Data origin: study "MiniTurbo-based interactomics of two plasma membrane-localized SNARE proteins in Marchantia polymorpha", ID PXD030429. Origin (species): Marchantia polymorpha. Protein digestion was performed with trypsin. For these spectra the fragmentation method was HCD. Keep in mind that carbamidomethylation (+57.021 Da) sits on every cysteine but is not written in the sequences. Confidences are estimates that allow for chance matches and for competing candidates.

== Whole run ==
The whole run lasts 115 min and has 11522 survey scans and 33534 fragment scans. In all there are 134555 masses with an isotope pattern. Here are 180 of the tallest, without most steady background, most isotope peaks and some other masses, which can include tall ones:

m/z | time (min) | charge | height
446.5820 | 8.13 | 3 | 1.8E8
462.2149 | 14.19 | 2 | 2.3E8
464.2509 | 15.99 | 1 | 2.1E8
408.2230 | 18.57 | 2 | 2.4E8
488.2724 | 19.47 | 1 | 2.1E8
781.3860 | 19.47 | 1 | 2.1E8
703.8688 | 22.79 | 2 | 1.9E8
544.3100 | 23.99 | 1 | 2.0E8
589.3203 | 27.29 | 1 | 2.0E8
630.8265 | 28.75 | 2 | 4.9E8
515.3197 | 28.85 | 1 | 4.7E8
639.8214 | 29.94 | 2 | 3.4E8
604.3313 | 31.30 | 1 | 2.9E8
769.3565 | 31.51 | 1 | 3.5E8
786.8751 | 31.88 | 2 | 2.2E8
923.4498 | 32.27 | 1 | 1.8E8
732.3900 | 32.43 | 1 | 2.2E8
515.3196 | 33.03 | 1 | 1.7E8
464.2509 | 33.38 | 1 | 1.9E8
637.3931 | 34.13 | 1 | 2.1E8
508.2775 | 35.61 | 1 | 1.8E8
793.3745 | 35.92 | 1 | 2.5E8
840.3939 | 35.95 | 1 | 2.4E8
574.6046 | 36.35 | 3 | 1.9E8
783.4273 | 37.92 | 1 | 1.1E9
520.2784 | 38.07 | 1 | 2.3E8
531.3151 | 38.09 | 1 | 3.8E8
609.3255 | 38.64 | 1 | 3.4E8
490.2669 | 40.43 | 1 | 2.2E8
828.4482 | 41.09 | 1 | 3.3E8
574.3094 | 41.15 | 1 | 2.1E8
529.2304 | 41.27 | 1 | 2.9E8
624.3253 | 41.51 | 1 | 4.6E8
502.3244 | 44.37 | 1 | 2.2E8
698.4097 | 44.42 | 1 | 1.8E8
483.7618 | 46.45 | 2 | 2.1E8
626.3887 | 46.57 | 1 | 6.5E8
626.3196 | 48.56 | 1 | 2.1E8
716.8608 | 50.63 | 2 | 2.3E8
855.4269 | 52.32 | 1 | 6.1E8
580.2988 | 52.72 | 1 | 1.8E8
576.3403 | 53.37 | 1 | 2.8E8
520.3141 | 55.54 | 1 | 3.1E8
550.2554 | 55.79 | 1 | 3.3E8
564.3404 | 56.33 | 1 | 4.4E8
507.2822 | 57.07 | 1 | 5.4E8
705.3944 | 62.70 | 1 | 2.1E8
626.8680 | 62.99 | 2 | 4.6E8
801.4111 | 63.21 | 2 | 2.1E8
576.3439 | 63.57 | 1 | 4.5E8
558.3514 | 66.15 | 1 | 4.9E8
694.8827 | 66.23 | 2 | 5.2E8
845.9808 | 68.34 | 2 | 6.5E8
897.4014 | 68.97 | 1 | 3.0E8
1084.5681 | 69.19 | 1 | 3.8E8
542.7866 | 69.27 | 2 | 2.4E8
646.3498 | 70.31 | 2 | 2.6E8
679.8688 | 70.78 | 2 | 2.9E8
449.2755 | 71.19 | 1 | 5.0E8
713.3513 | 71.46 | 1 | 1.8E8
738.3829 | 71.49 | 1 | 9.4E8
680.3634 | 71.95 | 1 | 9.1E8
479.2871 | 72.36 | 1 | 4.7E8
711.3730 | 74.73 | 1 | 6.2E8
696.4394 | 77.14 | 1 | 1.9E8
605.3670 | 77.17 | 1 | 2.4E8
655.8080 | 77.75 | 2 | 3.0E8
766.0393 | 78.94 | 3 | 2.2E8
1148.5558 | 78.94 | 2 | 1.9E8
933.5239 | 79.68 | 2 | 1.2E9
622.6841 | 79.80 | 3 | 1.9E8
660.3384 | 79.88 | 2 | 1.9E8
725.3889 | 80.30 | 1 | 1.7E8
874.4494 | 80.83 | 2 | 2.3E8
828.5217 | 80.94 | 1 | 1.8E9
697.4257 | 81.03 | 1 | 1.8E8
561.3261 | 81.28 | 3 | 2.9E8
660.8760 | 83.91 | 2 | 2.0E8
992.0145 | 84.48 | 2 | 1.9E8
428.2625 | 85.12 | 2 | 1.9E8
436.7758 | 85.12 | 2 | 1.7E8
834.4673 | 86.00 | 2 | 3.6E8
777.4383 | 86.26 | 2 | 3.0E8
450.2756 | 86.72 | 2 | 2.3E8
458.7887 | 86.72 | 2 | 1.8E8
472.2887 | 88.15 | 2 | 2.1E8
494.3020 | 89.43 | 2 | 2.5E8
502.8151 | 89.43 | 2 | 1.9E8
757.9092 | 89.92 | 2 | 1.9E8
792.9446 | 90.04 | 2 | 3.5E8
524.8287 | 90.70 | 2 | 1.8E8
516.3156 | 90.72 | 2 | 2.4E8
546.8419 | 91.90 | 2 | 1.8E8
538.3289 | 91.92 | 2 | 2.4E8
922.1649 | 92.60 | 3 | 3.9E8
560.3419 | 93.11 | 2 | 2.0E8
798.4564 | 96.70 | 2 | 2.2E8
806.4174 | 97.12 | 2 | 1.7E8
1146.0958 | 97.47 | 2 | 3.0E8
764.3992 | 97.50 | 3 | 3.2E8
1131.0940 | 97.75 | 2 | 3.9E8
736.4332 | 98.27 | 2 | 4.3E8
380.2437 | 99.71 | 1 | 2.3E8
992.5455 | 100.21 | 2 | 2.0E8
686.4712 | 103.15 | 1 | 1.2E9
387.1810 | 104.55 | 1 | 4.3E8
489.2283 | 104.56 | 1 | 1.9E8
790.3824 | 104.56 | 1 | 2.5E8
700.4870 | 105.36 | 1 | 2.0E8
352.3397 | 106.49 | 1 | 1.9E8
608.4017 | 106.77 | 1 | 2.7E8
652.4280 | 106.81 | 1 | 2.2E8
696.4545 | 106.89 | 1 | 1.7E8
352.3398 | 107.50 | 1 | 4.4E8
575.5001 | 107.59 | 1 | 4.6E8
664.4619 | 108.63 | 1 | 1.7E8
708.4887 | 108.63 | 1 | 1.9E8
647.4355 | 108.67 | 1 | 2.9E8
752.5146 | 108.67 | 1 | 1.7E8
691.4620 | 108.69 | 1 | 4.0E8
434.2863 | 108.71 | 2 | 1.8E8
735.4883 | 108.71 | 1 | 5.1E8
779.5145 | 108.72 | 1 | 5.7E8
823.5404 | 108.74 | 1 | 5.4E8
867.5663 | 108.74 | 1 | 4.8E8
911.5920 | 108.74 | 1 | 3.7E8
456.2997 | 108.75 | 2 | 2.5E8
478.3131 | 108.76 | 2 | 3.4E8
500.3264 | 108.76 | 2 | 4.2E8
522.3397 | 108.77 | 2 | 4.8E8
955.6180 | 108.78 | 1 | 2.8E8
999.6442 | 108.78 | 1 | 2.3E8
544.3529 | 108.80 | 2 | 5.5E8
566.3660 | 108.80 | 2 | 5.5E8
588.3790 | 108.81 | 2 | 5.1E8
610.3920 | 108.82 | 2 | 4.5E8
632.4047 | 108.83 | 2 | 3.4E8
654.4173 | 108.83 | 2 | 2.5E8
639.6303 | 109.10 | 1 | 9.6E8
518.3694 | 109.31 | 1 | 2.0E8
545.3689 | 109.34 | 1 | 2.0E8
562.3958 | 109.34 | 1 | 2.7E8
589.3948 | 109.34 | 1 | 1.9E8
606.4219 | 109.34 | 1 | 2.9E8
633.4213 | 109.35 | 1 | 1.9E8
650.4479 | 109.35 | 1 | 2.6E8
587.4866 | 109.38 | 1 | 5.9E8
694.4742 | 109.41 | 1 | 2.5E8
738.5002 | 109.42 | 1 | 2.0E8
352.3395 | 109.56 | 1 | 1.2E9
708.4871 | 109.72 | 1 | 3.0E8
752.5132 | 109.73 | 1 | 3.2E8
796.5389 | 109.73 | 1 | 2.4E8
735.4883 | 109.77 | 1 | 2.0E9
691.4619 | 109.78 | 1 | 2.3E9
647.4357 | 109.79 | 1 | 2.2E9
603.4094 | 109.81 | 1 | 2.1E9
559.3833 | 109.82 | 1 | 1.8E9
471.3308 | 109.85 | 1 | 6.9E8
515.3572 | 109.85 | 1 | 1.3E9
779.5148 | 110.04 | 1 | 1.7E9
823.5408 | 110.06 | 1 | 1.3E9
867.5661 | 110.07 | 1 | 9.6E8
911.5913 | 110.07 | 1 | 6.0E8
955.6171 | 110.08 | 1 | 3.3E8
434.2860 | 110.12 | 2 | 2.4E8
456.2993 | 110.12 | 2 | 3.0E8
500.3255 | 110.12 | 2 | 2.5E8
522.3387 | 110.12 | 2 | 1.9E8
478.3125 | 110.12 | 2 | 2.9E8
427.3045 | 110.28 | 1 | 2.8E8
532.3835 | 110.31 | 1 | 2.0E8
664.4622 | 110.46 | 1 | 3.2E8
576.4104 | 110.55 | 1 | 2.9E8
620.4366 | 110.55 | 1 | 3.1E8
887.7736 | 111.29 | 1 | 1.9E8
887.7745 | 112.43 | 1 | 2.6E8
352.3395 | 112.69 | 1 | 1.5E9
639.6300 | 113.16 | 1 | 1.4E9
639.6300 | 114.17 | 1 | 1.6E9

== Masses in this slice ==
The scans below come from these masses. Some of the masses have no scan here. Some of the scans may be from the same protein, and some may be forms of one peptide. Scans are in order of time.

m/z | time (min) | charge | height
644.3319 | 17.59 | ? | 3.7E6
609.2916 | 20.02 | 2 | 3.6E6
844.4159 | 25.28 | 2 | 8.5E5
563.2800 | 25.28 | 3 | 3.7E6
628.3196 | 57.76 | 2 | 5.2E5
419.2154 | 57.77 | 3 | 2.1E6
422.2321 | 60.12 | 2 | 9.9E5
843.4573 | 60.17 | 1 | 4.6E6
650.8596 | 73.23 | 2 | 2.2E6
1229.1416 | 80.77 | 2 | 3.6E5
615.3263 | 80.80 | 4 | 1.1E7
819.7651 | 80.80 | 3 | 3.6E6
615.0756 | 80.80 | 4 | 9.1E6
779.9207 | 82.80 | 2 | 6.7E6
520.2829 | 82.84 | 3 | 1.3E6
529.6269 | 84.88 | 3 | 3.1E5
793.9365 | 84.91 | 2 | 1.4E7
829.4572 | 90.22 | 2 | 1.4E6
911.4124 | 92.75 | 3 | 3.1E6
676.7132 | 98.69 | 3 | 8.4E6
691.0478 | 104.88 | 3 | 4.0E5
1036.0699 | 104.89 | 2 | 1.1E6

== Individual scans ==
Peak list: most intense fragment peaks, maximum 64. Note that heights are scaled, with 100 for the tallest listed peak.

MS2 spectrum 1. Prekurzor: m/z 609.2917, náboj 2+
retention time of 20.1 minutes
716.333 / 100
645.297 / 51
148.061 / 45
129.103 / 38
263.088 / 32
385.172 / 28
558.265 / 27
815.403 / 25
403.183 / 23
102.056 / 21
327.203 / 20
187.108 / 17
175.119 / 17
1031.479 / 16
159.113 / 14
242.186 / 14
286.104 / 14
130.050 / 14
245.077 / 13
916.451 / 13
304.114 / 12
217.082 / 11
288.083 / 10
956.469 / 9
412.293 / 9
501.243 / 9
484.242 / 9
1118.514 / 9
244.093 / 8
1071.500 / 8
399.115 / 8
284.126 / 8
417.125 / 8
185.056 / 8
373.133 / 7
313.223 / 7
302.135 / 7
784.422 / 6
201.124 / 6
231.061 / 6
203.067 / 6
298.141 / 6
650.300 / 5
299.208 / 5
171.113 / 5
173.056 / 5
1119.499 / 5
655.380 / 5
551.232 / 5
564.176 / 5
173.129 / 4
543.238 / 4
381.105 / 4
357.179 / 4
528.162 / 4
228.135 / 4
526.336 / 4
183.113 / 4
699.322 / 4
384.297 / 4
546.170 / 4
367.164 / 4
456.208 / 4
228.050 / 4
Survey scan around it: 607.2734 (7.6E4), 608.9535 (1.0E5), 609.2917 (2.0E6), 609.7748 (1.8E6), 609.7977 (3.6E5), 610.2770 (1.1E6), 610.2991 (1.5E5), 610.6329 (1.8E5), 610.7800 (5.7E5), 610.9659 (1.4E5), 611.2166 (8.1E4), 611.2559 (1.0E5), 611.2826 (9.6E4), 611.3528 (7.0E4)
Top candidate: VSDTVASGGGPDR (0.99)
Protein: Molybdopterin biosynthesis protein CNX1 (AXG93_4295s1190, A0A176WB58)
Marked peaks: a2 at 159.113, int VA at 171.113, int TV-CO at 173.129, y1 at 175.119, int TV-H2O at 183.113, int SD-H2O at 185.056, b2 at 187.108, int TV at 201.124, int SD at 203.067, int DT at 217.082, b3-H2O at 284.126, int SDT-H2O at 286.104, b3 at 302.135, int SDT at 304.114, b4-H2O at 385.172, b4 at 403.183, b5-H2O at 484.242, y5 at 501.243, y6 at 558.265, y7 at 645.297, y8 at 716.333, y9 at 815.403, y10 at 916.451, y11 at 1031.479, y12 at 1118.514

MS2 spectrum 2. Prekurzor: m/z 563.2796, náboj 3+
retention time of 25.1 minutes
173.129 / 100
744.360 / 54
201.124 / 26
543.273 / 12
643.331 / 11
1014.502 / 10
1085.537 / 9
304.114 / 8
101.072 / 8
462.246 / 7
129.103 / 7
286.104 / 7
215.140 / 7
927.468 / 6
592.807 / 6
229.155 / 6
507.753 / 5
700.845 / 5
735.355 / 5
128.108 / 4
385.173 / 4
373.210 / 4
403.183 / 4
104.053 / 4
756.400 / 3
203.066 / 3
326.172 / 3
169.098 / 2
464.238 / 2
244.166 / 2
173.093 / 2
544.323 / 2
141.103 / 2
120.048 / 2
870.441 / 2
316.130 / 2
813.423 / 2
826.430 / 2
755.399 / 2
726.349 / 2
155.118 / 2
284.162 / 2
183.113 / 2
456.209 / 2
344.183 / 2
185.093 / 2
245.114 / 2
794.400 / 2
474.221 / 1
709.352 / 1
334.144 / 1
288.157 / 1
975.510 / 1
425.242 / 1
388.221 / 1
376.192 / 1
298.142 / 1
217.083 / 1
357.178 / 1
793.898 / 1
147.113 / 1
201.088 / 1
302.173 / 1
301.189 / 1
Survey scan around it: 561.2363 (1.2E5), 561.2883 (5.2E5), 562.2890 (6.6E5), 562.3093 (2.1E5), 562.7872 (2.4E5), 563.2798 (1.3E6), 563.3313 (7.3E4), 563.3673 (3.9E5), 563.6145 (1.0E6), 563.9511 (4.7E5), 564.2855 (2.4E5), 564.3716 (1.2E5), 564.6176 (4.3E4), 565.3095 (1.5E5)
Top candidate: TVSDTVASGGGPDRSGPK (0.99)
Protein: Molybdopterin biosynthesis protein CNX1 (AXG93_4295s1190, A0A176WB58)
Marked peaks: y1-H2O at 129.103, y1 at 147.113, a2 at 173.129, b2-H2O at 183.113, b2 at 201.124, int SD at 203.066, int DT at 217.083, y2 at 244.166, y3-NH3 at 284.162, int SDT-H2O at 286.104, b3 at 288.157, y3 at 301.189, int SDT at 304.114, b4-H2O at 385.173, y4 at 388.221, b4 at 403.183, y10++ at 464.238, y11++ at 507.753, y12++ at 543.273, y5 at 544.323, y13++ at 592.807, y14++ at 643.331, y15++ at 700.845, y16-H2O++ at 735.355, y16++ at 744.360, y7 at 756.400, y17++ at 793.898, y17++ 13C at 794.400, y8 at 813.423, y9 at 870.441, y10 at 927.468, y11 at 1014.502, y12 at 1085.537

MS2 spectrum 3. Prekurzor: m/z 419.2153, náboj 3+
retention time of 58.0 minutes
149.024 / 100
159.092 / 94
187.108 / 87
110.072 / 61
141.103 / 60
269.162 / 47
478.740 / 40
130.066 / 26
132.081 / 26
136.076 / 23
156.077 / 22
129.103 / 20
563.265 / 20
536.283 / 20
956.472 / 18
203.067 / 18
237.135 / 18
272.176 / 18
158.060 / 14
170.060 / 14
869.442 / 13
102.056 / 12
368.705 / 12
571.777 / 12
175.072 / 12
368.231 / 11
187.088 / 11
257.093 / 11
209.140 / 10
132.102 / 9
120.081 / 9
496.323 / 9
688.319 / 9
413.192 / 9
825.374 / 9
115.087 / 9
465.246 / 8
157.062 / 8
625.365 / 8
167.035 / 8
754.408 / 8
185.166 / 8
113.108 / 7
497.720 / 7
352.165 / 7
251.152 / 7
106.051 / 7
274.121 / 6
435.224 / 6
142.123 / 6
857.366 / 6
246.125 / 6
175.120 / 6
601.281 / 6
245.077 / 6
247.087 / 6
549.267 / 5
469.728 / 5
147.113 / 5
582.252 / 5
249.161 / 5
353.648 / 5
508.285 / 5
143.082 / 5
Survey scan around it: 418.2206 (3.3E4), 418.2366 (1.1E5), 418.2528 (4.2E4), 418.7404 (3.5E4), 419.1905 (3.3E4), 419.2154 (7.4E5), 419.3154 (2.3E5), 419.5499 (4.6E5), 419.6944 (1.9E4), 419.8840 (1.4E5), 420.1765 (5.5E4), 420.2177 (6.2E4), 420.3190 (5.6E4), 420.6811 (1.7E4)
Top candidate: IWSDEEKVHL (0.99)
Protein: Molybdopterin biosynthesis protein CNX1 (AXG93_4295s1190, A0A176WB58)
Marked peaks: imm. E at 102.056, imm. H at 110.072, y1 at 132.102, imm. W at 159.092, y2-H2O at 251.152, y2 at 269.162, a2 at 272.176, y3 at 368.231, y6-H2O++ at 368.705, y7++ at 435.224, y8-H2O++ at 469.728, y8++ at 478.740, y4 at 496.323, y9-NH3++ at 563.265, y9++ at 571.777, y5 at 625.365, y6 at 754.408, y7 at 869.442, y8 at 956.472

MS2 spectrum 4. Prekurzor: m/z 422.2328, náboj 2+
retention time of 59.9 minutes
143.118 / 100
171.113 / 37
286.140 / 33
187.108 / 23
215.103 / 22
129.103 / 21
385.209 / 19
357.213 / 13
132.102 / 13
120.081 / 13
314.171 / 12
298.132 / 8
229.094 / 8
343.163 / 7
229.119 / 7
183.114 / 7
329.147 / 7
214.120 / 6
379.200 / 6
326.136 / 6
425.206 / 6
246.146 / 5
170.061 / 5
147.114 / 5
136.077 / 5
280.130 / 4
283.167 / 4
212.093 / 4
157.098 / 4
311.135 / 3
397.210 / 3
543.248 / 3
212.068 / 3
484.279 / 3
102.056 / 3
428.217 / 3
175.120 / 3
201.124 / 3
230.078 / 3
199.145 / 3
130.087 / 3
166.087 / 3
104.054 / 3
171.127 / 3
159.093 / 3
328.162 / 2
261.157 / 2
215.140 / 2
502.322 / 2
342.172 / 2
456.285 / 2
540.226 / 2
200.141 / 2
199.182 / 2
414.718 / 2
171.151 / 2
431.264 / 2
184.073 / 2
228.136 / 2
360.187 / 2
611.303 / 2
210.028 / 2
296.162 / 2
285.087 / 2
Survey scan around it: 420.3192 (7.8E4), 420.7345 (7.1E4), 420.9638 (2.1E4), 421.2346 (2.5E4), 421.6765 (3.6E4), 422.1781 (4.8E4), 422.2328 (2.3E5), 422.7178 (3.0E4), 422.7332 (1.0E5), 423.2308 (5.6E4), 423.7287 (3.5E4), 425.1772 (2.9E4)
Top candidate: AVDVVNNL (0.99)
Protein: Molybdopterin biosynthesis protein CNX1 (AXG93_4295s1190, A0A176WB58)
Marked peaks: y1 at 132.102, a2 at 143.118, b2 at 171.113, int VV-CO at 171.151, int VD-CO at 187.108, int VV at 199.145, int VN at 214.120, int VD at 215.103, y2-H2O at 228.136, int NN at 229.094, y2-NH3 at 229.119, y2 at 246.146, b3 at 286.140, int VDV at 314.171, int VNN at 328.162, y3-NH3 at 343.163, a4 at 357.213, y3 at 360.187, b4 at 385.209, int DVVN at 428.217, a5 at 456.285, b5 at 484.279

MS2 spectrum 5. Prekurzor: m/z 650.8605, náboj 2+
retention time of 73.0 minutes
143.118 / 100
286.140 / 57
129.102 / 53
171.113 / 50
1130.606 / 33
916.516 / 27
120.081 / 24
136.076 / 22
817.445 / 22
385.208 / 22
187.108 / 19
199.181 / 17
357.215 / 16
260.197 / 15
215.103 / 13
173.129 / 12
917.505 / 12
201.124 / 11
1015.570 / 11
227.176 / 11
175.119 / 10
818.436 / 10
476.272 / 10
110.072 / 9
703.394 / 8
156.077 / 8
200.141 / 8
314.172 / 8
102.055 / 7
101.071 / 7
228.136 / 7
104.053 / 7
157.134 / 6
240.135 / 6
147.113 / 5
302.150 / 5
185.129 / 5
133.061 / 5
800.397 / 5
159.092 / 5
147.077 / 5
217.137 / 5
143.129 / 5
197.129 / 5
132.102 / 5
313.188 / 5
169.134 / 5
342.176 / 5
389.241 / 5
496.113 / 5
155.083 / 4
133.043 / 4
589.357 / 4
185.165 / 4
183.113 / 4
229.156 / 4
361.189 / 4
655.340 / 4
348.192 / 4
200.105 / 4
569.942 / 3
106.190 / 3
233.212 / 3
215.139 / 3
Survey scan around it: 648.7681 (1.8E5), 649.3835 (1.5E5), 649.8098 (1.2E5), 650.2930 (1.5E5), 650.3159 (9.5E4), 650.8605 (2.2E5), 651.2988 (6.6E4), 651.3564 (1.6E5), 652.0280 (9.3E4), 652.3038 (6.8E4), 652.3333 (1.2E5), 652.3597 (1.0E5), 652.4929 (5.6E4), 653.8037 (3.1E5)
Against scan 4, this peptide measures about 457.26 Da heavier. The peaks in common include scan 4's b2, b3, b4 and y1. Shifted by that mass: scan 4's y2 to 703.394 (y6 here), y3 to 817.445 (y7 here).
Top candidate: AVDVVNNLSEKL (0.99)
Protein: Molybdopterin biosynthesis protein CNX1 (AXG93_4295s1190, A0A176WB58)
Marked peaks: imm. E at 102.055, y1 at 132.102, a2 at 143.118, b2 at 171.113, int LS-CO at 173.129, int LS-H2O at 183.113, int VD-CO at 187.108, int NL-CO at 200.141, int LS at 201.124, int VD at 215.103, int NL at 228.136, y2 at 260.197, b3 at 286.140, int VVN at 313.188, int VDV at 314.172, int NNL at 342.176, a4 at 357.215, b4 at 385.208, y3 at 389.241, y4 at 476.272, y5 at 589.357, y6 at 703.394, y7 at 817.445, y8 at 916.516, y9 at 1015.570, y10 at 1130.606

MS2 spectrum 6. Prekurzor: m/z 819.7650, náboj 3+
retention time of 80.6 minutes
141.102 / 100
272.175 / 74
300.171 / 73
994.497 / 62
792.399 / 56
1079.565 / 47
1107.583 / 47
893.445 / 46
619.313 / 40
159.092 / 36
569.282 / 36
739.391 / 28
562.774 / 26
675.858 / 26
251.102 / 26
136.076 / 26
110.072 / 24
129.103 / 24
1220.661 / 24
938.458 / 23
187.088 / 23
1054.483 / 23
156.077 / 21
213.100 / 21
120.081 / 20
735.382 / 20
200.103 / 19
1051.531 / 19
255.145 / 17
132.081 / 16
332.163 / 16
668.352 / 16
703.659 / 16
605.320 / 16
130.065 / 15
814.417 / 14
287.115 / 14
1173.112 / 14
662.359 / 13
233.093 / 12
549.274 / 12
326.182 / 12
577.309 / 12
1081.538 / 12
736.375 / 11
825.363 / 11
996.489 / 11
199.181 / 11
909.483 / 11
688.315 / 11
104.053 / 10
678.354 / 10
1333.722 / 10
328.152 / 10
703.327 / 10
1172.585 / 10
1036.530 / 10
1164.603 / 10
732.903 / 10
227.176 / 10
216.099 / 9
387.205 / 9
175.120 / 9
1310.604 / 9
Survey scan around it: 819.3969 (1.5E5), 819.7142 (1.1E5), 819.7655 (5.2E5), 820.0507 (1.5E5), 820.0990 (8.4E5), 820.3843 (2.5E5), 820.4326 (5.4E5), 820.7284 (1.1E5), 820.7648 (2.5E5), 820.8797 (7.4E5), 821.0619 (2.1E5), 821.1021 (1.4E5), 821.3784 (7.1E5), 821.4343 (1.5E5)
Compared with scan 3, the neutral mass is about 1201.65 Da heavier. Shifted by that mass, divided by the ion's charge: scan 3's y1 to 1333.722 (y13 here), y8++ to 1079.565 (y20++ here), y9++ to 1172.585 (y21++ here).
Top candidate: IWSDEEKVHLILTTGGTGFTPR (0.99)
Protein: Molybdopterin biosynthesis protein CNX1 (AXG93_4295s1190, A0A176WB58)
Marked peaks: imm. H at 110.072, imm. F at 120.081, imm. W at 159.092, y1 at 175.120, int LI-CO at 199.181, int TGG at 216.099, int LI at 227.176, y2-NH3 at 255.145, y2 at 272.175, b2 at 300.171, b3 at 387.205, b9++ at 562.774, y5 at 577.309, b10++ at 619.313, b11++ at 675.858, y6 at 678.354, y7 at 735.382, y8 at 792.399, y9 at 893.445, y10 at 994.497, y20++ at 1079.565, y11 at 1107.583, y21++ at 1172.585, y12 at 1220.661, y13 at 1333.722

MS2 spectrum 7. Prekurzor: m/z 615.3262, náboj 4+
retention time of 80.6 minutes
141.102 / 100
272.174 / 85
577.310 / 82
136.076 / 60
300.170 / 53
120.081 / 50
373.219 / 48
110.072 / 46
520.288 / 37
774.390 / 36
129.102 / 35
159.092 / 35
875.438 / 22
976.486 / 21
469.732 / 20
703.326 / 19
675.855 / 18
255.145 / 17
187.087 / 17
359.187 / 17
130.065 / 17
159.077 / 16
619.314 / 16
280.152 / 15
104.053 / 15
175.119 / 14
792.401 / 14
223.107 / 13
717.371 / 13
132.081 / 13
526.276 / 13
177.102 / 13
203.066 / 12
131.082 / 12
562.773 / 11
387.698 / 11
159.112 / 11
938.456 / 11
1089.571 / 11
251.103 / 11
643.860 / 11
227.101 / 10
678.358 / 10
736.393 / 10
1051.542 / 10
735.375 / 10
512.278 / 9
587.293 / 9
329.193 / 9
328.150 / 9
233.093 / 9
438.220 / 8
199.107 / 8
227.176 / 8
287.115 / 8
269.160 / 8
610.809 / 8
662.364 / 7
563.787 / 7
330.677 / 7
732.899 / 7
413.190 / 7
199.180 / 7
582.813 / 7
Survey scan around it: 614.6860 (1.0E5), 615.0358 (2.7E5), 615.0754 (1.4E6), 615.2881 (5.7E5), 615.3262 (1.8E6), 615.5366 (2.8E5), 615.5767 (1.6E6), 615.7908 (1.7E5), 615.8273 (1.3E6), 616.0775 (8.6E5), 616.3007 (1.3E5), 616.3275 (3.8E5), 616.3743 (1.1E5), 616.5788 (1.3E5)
Top candidate: IWSDEEKVHLILTTGGTGFTPR isolated at M+1 (0.99)
Protein: Molybdopterin biosynthesis protein CNX1 (AXG93_4295s1190, A0A176WB58)
Marked peaks: imm. H at 110.072, imm. F at 120.081, int TG-CO at 131.082, int TG at 159.077, imm. W at 159.092, y1 at 175.119, int TP at 199.107, int LI-CO at 199.180, int SD at 203.066, int LI at 227.176, y2-NH3 at 255.145, y2 at 272.174, y5-H2O++ at 280.152, b2 at 300.170, y6-H2O++ at 330.677, y7-H2O++ at 359.187, y3 at 373.219, y8-H2O++ at 387.698, y9-H2O++ at 438.220, y4 at 520.288, b9++ at 562.773, y5 at 577.310, b10++ at 619.314, b11++ at 675.855, y6 at 678.358, y7-H2O at 717.371, y7 at 735.375, y8-H2O at 774.390, y8 at 792.401, y9-H2O at 875.438, y10-H2O at 976.486, y11-H2O at 1089.571

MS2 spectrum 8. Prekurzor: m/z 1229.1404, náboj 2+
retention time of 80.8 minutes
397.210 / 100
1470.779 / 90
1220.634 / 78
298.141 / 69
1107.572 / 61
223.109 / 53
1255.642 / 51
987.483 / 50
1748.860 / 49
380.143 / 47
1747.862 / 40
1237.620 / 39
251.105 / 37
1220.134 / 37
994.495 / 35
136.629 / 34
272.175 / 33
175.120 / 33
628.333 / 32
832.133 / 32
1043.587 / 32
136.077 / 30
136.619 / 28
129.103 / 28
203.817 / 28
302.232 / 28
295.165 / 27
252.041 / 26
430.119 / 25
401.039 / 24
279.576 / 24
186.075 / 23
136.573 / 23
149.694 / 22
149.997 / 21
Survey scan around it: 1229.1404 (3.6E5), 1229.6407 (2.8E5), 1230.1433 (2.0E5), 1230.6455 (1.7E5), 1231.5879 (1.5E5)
Same neutral mass as scan 6, at another charge and at about the same time. The peaks in common include scan 6's y1, y2, y10 and y11.
Top candidate: IWSDEEKVHLILTTGGTGFTPR (0.90)
Protein: Molybdopterin biosynthesis protein CNX1 (AXG93_4295s1190, A0A176WB58)
Marked peaks: y1 at 175.120, y2 at 272.175, b8 at 987.483, y10 at 994.495, y11 at 1107.572, precursor-H2O++ at 1220.134, precursor-NH3++ at 1220.634, b10 at 1237.620, y14 at 1470.779

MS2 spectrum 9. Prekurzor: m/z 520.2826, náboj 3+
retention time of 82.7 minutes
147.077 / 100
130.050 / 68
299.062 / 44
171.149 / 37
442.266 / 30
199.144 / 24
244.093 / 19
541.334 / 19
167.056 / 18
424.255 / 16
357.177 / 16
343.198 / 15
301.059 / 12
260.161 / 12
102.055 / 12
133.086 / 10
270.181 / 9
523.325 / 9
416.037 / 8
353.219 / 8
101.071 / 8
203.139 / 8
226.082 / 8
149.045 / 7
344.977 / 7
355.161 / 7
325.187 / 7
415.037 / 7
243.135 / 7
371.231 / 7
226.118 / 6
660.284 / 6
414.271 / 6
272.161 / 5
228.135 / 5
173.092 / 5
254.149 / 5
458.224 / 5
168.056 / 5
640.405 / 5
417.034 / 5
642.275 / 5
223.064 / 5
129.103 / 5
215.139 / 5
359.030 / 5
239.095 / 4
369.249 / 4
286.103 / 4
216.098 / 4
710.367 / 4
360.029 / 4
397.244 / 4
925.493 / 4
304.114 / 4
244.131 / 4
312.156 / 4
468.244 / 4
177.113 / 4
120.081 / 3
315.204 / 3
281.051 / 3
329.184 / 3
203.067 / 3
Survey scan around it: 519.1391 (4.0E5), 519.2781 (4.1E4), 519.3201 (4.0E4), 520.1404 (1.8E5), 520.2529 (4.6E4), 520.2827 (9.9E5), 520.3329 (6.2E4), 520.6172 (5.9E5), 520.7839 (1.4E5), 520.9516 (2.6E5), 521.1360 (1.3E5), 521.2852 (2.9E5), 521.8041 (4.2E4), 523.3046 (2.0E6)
Top candidate: VVATAVVSDTINEIQ (0.99)
Protein: Molybdopterin biosynthesis protein CNX1 (AXG93_4295s1190, A0A176WB58)
Marked peaks: imm. Q at 101.071, imm. E at 102.055, y1-NH3 at 130.050, y1 at 147.077, a2 at 171.149, int AT at 173.092, b2 at 199.144, int SD at 203.067, int TI at 215.139, int NE-CO at 216.098, int NE-H2O at 226.082, int ATA-H2O at 226.118, int IN at 228.135, y2-NH3 at 243.135, int NE at 244.093, int ATA at 244.131, int VAT-H2O at 254.149, y2 at 260.161, b3 at 270.181, int VAT at 272.161, int SDT-H2O at 286.103, int SDT at 304.114, int TIN at 329.184, int VATA at 343.198, b4-H2O at 353.219, int INE at 357.177, b4 at 371.231, a5 at 414.271, b5-H2O at 424.255, b5 at 442.266, int TINE at 458.224, b6-H2O at 523.325, b6 at 541.334, b7 at 640.405, b10-H2O at 925.493

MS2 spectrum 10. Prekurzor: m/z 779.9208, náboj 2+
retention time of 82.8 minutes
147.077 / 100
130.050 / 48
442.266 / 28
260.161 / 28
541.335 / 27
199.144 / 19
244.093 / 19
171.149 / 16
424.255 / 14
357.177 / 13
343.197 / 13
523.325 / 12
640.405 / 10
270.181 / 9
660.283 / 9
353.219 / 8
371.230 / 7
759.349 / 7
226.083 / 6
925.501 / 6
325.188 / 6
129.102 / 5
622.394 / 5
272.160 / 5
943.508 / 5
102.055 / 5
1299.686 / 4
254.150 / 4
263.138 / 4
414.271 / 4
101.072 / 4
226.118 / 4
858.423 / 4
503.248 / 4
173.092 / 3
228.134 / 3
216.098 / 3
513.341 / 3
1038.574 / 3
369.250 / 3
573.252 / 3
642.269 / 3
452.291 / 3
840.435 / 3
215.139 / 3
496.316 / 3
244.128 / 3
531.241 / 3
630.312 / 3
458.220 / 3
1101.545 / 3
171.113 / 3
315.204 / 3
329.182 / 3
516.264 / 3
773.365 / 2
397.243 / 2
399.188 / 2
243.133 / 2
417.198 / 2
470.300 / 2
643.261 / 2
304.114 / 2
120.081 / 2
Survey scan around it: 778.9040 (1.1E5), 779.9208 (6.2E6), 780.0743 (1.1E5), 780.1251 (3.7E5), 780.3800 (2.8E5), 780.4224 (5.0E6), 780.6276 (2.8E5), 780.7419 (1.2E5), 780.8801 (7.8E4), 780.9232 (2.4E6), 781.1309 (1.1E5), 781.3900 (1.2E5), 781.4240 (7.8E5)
Same neutral mass as scan 9, in a different charge state and at about the same time. Recurring here: that scan's b2, b3, b4, b5, b6, b7, y1 and y2.
Top candidate: VVATAVVSDTINEIQ (0.99)
Protein: Molybdopterin biosynthesis protein CNX1 (AXG93_4295s1190, A0A176WB58)
Marked peaks: imm. Q at 101.072, imm. E at 102.055, y1-NH3 at 130.050, y1 at 147.077, int VA at 171.113, a2 at 171.149, int AT at 173.092, b2 at 199.144, int TI at 215.139, int NE-CO at 216.098, int NE-H2O at 226.083, int ATA-H2O at 226.118, int IN at 228.134, y2-NH3 at 243.133, int NE at 244.093, int ATA at 244.128, int VAT-H2O at 254.150, y2 at 260.161, b3 at 270.181, int VAT at 272.160, int SDT at 304.114, int TIN at 329.182, int VATA at 343.197, b4-H2O at 353.219, int INE at 357.177, b4 at 371.230, a5 at 414.271, int SDTI at 417.198, b5-H2O at 424.255, b5 at 442.266, y4 at 503.248, a6 at 513.341, b6-H2O at 523.325, b6 at 541.335, b7-H2O at 622.394, b7 at 640.405, b10-H2O at 925.501, b10 at 943.508, b13 at 1299.686

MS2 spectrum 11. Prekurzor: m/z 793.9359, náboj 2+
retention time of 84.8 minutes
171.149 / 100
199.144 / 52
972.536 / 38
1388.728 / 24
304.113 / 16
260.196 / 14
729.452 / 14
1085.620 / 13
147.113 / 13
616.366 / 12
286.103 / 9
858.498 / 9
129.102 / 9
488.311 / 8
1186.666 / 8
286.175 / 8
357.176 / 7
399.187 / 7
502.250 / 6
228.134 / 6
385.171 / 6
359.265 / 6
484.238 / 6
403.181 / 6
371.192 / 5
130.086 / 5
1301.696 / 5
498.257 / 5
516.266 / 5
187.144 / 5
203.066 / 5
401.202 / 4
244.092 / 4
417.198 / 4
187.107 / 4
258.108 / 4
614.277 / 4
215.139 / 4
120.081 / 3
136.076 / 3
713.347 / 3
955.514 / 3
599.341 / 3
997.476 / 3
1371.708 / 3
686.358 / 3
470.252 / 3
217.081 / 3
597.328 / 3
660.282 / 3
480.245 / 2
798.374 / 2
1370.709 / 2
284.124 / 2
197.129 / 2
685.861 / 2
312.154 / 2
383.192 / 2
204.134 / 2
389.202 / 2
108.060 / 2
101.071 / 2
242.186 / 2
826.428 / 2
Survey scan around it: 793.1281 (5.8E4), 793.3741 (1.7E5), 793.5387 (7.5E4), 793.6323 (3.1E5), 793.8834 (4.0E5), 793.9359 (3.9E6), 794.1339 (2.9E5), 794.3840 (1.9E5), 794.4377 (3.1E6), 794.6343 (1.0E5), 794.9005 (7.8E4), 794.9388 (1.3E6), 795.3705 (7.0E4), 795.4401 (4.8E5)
Top candidate: VVSDTINEIQEVLK (0.99)
Protein: Molybdopterin biosynthesis protein CNX1 (AXG93_4295s1190, A0A176WB58)
Marked peaks: imm. Q at 101.071, y1-H2O at 129.102, y1-NH3 at 130.086, y1 at 147.113, a2 at 171.149, int VS at 187.107, int TI-CO at 187.144, int TI-H2O at 197.129, b2 at 199.144, int SD at 203.066, int TI at 215.139, int DT at 217.081, int IN at 228.134, y2-H2O at 242.186, int NE at 244.092, int QE at 258.108, y2 at 260.196, int SDT-H2O at 286.103, b3 at 286.175, int SDT at 304.113, int INE at 357.176, y3 at 359.265, int EIQ at 371.192, b4-H2O at 383.192, b4 at 401.202, int VSDT at 403.181, int SDTI at 417.198, b5-H2O at 484.238, y4 at 488.311, b5 at 502.250, b6-H2O at 597.328, y5-NH3 at 599.341, y5 at 616.366, y12-H2O++ at 685.861, y12-NH3++ at 686.358, y6 at 729.452, y7 at 858.498, y8-NH3 at 955.514, y8 at 972.536, y9 at 1085.620, y10 at 1186.666, y11 at 1301.696, y12-H2O at 1370.709, y12-NH3 at 1371.708, y12 at 1388.728

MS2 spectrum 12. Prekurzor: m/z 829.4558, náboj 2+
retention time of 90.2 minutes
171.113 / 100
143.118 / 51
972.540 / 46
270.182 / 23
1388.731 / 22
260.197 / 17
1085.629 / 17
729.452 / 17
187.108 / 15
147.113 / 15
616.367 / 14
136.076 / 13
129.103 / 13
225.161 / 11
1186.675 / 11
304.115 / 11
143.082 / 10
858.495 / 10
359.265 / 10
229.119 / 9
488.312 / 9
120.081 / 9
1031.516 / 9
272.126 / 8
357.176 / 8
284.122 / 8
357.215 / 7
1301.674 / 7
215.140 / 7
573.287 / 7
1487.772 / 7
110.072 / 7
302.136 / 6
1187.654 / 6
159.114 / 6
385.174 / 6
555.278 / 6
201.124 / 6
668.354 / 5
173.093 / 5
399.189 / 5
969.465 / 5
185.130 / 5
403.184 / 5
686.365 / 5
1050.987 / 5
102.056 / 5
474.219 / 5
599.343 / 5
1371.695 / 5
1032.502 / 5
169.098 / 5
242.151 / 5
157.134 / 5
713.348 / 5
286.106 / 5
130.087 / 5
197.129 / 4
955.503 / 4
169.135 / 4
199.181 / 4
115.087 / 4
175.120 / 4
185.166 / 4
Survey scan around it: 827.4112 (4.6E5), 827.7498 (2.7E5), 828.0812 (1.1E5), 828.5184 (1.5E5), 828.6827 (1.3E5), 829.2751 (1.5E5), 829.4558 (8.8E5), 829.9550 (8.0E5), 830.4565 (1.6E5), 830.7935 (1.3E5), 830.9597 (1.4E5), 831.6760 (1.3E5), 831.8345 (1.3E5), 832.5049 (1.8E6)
Against scan 11, this peptide measures about 71.04 Da heavier. Recurring here: that scan's y4, y5, y6, y7, y8, y9, y10 and y12. Moved by the same mass: scan 11's b2 to 270.182 (b3 here), b3 to 357.215 (b4 here), b5 to 573.287 (b6 here).
Top candidate: AVVSDTINEIQEVLK (0.99)
Protein: Molybdopterin biosynthesis protein CNX1 (AXG93_4295s1190, A0A176WB58)
Marked peaks: imm. E at 102.056, y1-H2O at 129.103, y1-NH3 at 130.087, a2 at 143.118, y1 at 147.113, int VS-CO at 159.114, int VS-H2O at 169.098, b2 at 171.113, int VS at 187.108, int TI-H2O at 197.129, int EV-CO at 201.124, int TI at 215.140, int EV at 229.119, int IQ at 242.151, y2 at 260.197, b3 at 270.182, int VSD-H2O at 284.122, int SDT-H2O at 286.106, int VSD at 302.136, int SDT at 304.115, int INE at 357.176, b4 at 357.215, y3 at 359.265, int VSDT at 403.184, y4 at 488.312, b6-H2O at 555.278, b6 at 573.287, y5-NH3 at 599.343, y5 at 616.367, b7-H2O at 668.354, b7 at 686.365, y6 at 729.452, y7 at 858.495, y8-NH3 at 955.503, y8 at 972.540, y9 at 1085.629, y10 at 1186.675, y12-NH3 at 1371.695, y12 at 1388.731

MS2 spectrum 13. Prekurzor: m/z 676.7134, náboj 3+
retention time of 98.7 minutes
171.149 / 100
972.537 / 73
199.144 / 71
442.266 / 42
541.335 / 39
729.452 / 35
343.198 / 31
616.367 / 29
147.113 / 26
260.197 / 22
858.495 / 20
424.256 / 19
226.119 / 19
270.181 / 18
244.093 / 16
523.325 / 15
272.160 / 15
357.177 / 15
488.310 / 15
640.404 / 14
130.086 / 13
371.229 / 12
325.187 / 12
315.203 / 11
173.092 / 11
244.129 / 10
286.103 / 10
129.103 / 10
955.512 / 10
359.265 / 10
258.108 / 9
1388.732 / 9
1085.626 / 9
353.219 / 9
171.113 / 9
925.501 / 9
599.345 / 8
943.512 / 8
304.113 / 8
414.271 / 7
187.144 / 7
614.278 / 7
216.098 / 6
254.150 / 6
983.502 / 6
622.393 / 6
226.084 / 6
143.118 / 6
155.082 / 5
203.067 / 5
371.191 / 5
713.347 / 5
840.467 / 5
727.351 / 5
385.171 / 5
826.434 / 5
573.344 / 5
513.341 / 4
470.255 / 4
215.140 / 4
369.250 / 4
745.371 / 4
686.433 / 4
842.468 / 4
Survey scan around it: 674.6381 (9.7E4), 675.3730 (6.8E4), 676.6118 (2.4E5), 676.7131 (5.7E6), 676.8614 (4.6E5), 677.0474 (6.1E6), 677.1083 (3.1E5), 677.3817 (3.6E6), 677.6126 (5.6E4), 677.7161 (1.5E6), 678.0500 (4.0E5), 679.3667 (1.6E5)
Relative to scan 12, this peptide measures about 370.22 Da heavier. Shared peaks include scan 12's y3, y4, y5, y6, y7, y8, y9 and y12. Moved by the same mass: scan 12's b2 to 541.335 (b6 here), b3 to 640.404 (b7 here), b6 to 943.512 (b10 here).
Top candidate: VVATAVVSDTINEIQEVLK (0.99)
Protein: Molybdopterin biosynthesis protein CNX1 (AXG93_4295s1190, A0A176WB58)
Marked peaks: y1-H2O at 129.103, y1-NH3 at 130.086, int VA-CO at 143.118, y1 at 147.113, int AT-H2O at 155.082, int VA at 171.113, a2 at 171.149, int AT at 173.092, int TI-CO at 187.144, b2 at 199.144, int SD at 203.067, int TI at 215.140, int NE-CO at 216.098, int NE-H2O at 226.084, int ATA-H2O at 226.119, int NE at 244.093, int ATA at 244.129, int VAT-H2O at 254.150, int QE at 258.108, y2 at 260.197, b3 at 270.181, int VAT at 272.160, int SDT-H2O at 286.103, int SDT at 304.113, int VATA at 343.198, b4-H2O at 353.219, int INE at 357.177, y3 at 359.265, int EIQ at 371.191, b4 at 371.229, a5 at 414.271, b5-H2O at 424.256, b5 at 442.266, y4 at 488.310, a6 at 513.341, b6-H2O at 523.325, b6 at 541.335, y5-NH3 at 599.345, y5 at 616.367, b7-H2O at 622.393, b7 at 640.404, y6 at 729.452, b9 at 842.468, y7 at 858.495, b10-H2O at 925.501, b10 at 943.512, y8-NH3 at 955.512, y8 at 972.537, y9 at 1085.626, y12 at 1388.732

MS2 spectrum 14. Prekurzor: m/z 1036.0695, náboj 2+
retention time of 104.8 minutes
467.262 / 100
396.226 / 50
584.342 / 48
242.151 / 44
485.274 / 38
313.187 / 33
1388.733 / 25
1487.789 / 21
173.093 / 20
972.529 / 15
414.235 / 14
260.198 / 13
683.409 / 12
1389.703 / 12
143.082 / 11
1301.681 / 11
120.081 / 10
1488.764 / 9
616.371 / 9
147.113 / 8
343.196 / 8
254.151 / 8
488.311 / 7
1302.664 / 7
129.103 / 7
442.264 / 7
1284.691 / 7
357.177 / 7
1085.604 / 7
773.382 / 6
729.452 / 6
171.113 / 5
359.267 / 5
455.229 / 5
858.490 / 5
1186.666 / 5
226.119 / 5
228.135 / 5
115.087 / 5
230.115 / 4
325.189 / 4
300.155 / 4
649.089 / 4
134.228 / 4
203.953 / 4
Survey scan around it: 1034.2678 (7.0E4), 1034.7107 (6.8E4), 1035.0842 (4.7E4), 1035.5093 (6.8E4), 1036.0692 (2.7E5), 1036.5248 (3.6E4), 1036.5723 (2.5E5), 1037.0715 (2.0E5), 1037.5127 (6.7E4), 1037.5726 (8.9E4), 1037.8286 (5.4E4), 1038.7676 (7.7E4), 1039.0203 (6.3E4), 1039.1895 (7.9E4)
Compared with scan 13, the neutral mass is about 43.01 Da heavier. The peaks in common include scan 13's y3, y4, y5, y6, y7, y8, y9 and y12. Shifted by that mass: scan 13's b2 to 242.151, b3 to 313.187, b4 to 414.235, b5 to 485.274, b6 to 584.342.
Top candidate: [Carbamyl]-VVATAVVSDTINEIQEVLK (0.90)
Protein: Molybdopterin biosynthesis protein CNX1 (AXG93_4295s1190, A0A176WB58)
Marked peaks: a1 at 115.087, y1-H2O at 129.103, b1 at 143.082, y1 at 147.113, int VA at 171.113, int AT at 173.093, int IN at 228.135, b2 at 242.151, y2 at 260.198, b3 at 313.187, int VATA at 343.196, int INE at 357.177, y3 at 359.267, b4-H2O at 396.226, b4 at 414.235, b5-H2O at 467.262, b5 at 485.274, y4 at 488.311, b6 at 584.342, y5 at 616.371, b7 at 683.409, y6 at 729.452, y7 at 858.490, y8 at 972.529, y9 at 1085.604, y10 at 1186.666, y11-NH3 at 1284.691, y11 at 1301.681, y12 at 1388.733, y13 at 1487.789

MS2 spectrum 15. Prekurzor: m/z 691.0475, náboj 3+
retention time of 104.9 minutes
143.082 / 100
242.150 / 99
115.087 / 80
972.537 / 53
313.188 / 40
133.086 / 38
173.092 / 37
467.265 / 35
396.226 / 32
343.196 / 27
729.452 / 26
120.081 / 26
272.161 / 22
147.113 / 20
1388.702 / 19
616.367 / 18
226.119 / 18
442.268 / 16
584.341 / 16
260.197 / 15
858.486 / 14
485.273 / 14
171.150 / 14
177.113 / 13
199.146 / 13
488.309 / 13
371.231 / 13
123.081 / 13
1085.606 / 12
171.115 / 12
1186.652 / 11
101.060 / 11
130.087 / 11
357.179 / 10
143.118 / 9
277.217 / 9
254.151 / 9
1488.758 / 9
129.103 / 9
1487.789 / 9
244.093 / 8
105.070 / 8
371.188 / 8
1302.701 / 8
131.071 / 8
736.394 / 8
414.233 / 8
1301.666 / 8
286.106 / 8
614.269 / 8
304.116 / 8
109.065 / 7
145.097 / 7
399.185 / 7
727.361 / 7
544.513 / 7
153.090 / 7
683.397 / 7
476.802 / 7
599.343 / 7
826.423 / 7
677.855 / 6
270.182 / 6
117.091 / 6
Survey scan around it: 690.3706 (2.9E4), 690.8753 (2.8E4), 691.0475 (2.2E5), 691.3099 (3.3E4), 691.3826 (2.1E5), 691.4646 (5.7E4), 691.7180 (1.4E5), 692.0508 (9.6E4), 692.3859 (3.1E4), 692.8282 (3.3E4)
The same neutral mass as scan 14, in a different charge state and at about the same time. Recurring here: scan 14's y4, y5, y6, y7, y8, y9, y10 and y13.
Top candidate: [Carbamyl]-VVATAVVSDTINEIQEVLK (0.90)
Protein: Molybdopterin biosynthesis protein CNX1 (AXG93_4295s1190, A0A176WB58)
Marked peaks: a1 at 115.087, y1-H2O at 129.103, y1-NH3 at 130.087, b1 at 143.082, int VA-CO at 143.118, int AT-CO at 145.097, y1 at 147.113, int VA at 171.115, int VV-CO at 171.150, int AT at 173.092, int VV at 199.146, b2 at 242.150, int NE at 244.093, int VAT-H2O at 254.151, y2 at 260.197, int AVV at 270.182, int VAT at 272.161, int SDT-H2O at 286.106, int SDT at 304.116, b3 at 313.188, int VATA at 343.196, int INE at 357.179, int TAVV at 371.231, b4-H2O at 396.226, b4 at 414.233, b5-H2O at 467.265, b5 at 485.273, y4 at 488.309, b6 at 584.341, y5-NH3 at 599.343, y5 at 616.367, y6 at 729.452, y7 at 858.486, y8 at 972.537, y9 at 1085.606, y10 at 1186.652, y13 at 1487.789

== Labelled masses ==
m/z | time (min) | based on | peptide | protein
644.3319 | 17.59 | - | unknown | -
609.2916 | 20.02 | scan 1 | VSDTVASGGGPDR | Molybdopterin biosynthesis protein CNX1 (A0A176WB58)
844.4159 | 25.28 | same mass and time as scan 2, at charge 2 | TVSDTVASGGGPDRSGPK | Molybdopterin biosynthesis protein CNX1 (A0A176WB58)
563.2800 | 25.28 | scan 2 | TVSDTVASGGGPDRSGPK | Molybdopterin biosynthesis protein CNX1 (A0A176WB58)
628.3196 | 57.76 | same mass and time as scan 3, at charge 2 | IWSDEEKVHL | Molybdopterin biosynthesis protein CNX1 (A0A176WB58)
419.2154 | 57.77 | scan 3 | IWSDEEKVHL | Molybdopterin biosynthesis protein CNX1 (A0A176WB58)
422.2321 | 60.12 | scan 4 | AVDVVNNL | Molybdopterin biosynthesis protein CNX1 (A0A176WB58)
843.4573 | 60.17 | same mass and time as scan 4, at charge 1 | AVDVVNNL | Molybdopterin biosynthesis protein CNX1 (A0A176WB58)
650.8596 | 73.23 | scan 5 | AVDVVNNLSEKL | Molybdopterin biosynthesis protein CNX1 (A0A176WB58)
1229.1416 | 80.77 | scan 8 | IWSDEEKVHLILTTGGTGFTPR | Molybdopterin biosynthesis protein CNX1 (A0A176WB58)
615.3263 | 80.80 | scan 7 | IWSDEEKVHLILTTGGTGFTPR isolated at M+1 | Molybdopterin biosynthesis protein CNX1 (A0A176WB58)
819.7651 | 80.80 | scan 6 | IWSDEEKVHLILTTGGTGFTPR | Molybdopterin biosynthesis protein CNX1 (A0A176WB58)
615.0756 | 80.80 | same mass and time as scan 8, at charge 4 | IWSDEEKVHLILTTGGTGFTPR | Molybdopterin biosynthesis protein CNX1 (A0A176WB58)
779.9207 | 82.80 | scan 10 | VVATAVVSDTINEIQ | Molybdopterin biosynthesis protein CNX1 (A0A176WB58)
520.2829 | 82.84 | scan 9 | VVATAVVSDTINEIQ | Molybdopterin biosynthesis protein CNX1 (A0A176WB58)
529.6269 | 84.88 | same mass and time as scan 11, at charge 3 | VVSDTINEIQEVLK | Molybdopterin biosynthesis protein CNX1 (A0A176WB58)
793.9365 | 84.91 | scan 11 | VVSDTINEIQEVLK | Molybdopterin biosynthesis protein CNX1 (A0A176WB58)
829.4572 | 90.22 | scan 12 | AVVSDTINEIQEVLK | Molybdopterin biosynthesis protein CNX1 (A0A176WB58)
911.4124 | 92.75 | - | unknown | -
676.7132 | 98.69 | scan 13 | VVATAVVSDTINEIQEVLK | Molybdopterin biosynthesis protein CNX1 (A0A176WB58)
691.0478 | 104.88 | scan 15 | [Carbamyl]-VVATAVVSDTINEIQEVLK | Molybdopterin biosynthesis protein CNX1 (A0A176WB58)
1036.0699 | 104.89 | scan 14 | [Carbamyl]-VVATAVVSDTINEIQEVLK | Molybdopterin biosynthesis protein CNX1 (A0A176WB58)

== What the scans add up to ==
- Scans 1, 2, 3, 4, 5, 6, 7, 8, 9, 10, 11, 12, 13, 14 and 15: 10 peptides of Molybdopterin biosynthesis protein CNX1 (AXG93_4295s1190, A0A176WB58). These scans cover residues 471-500 and 505-545 of its 672 residues.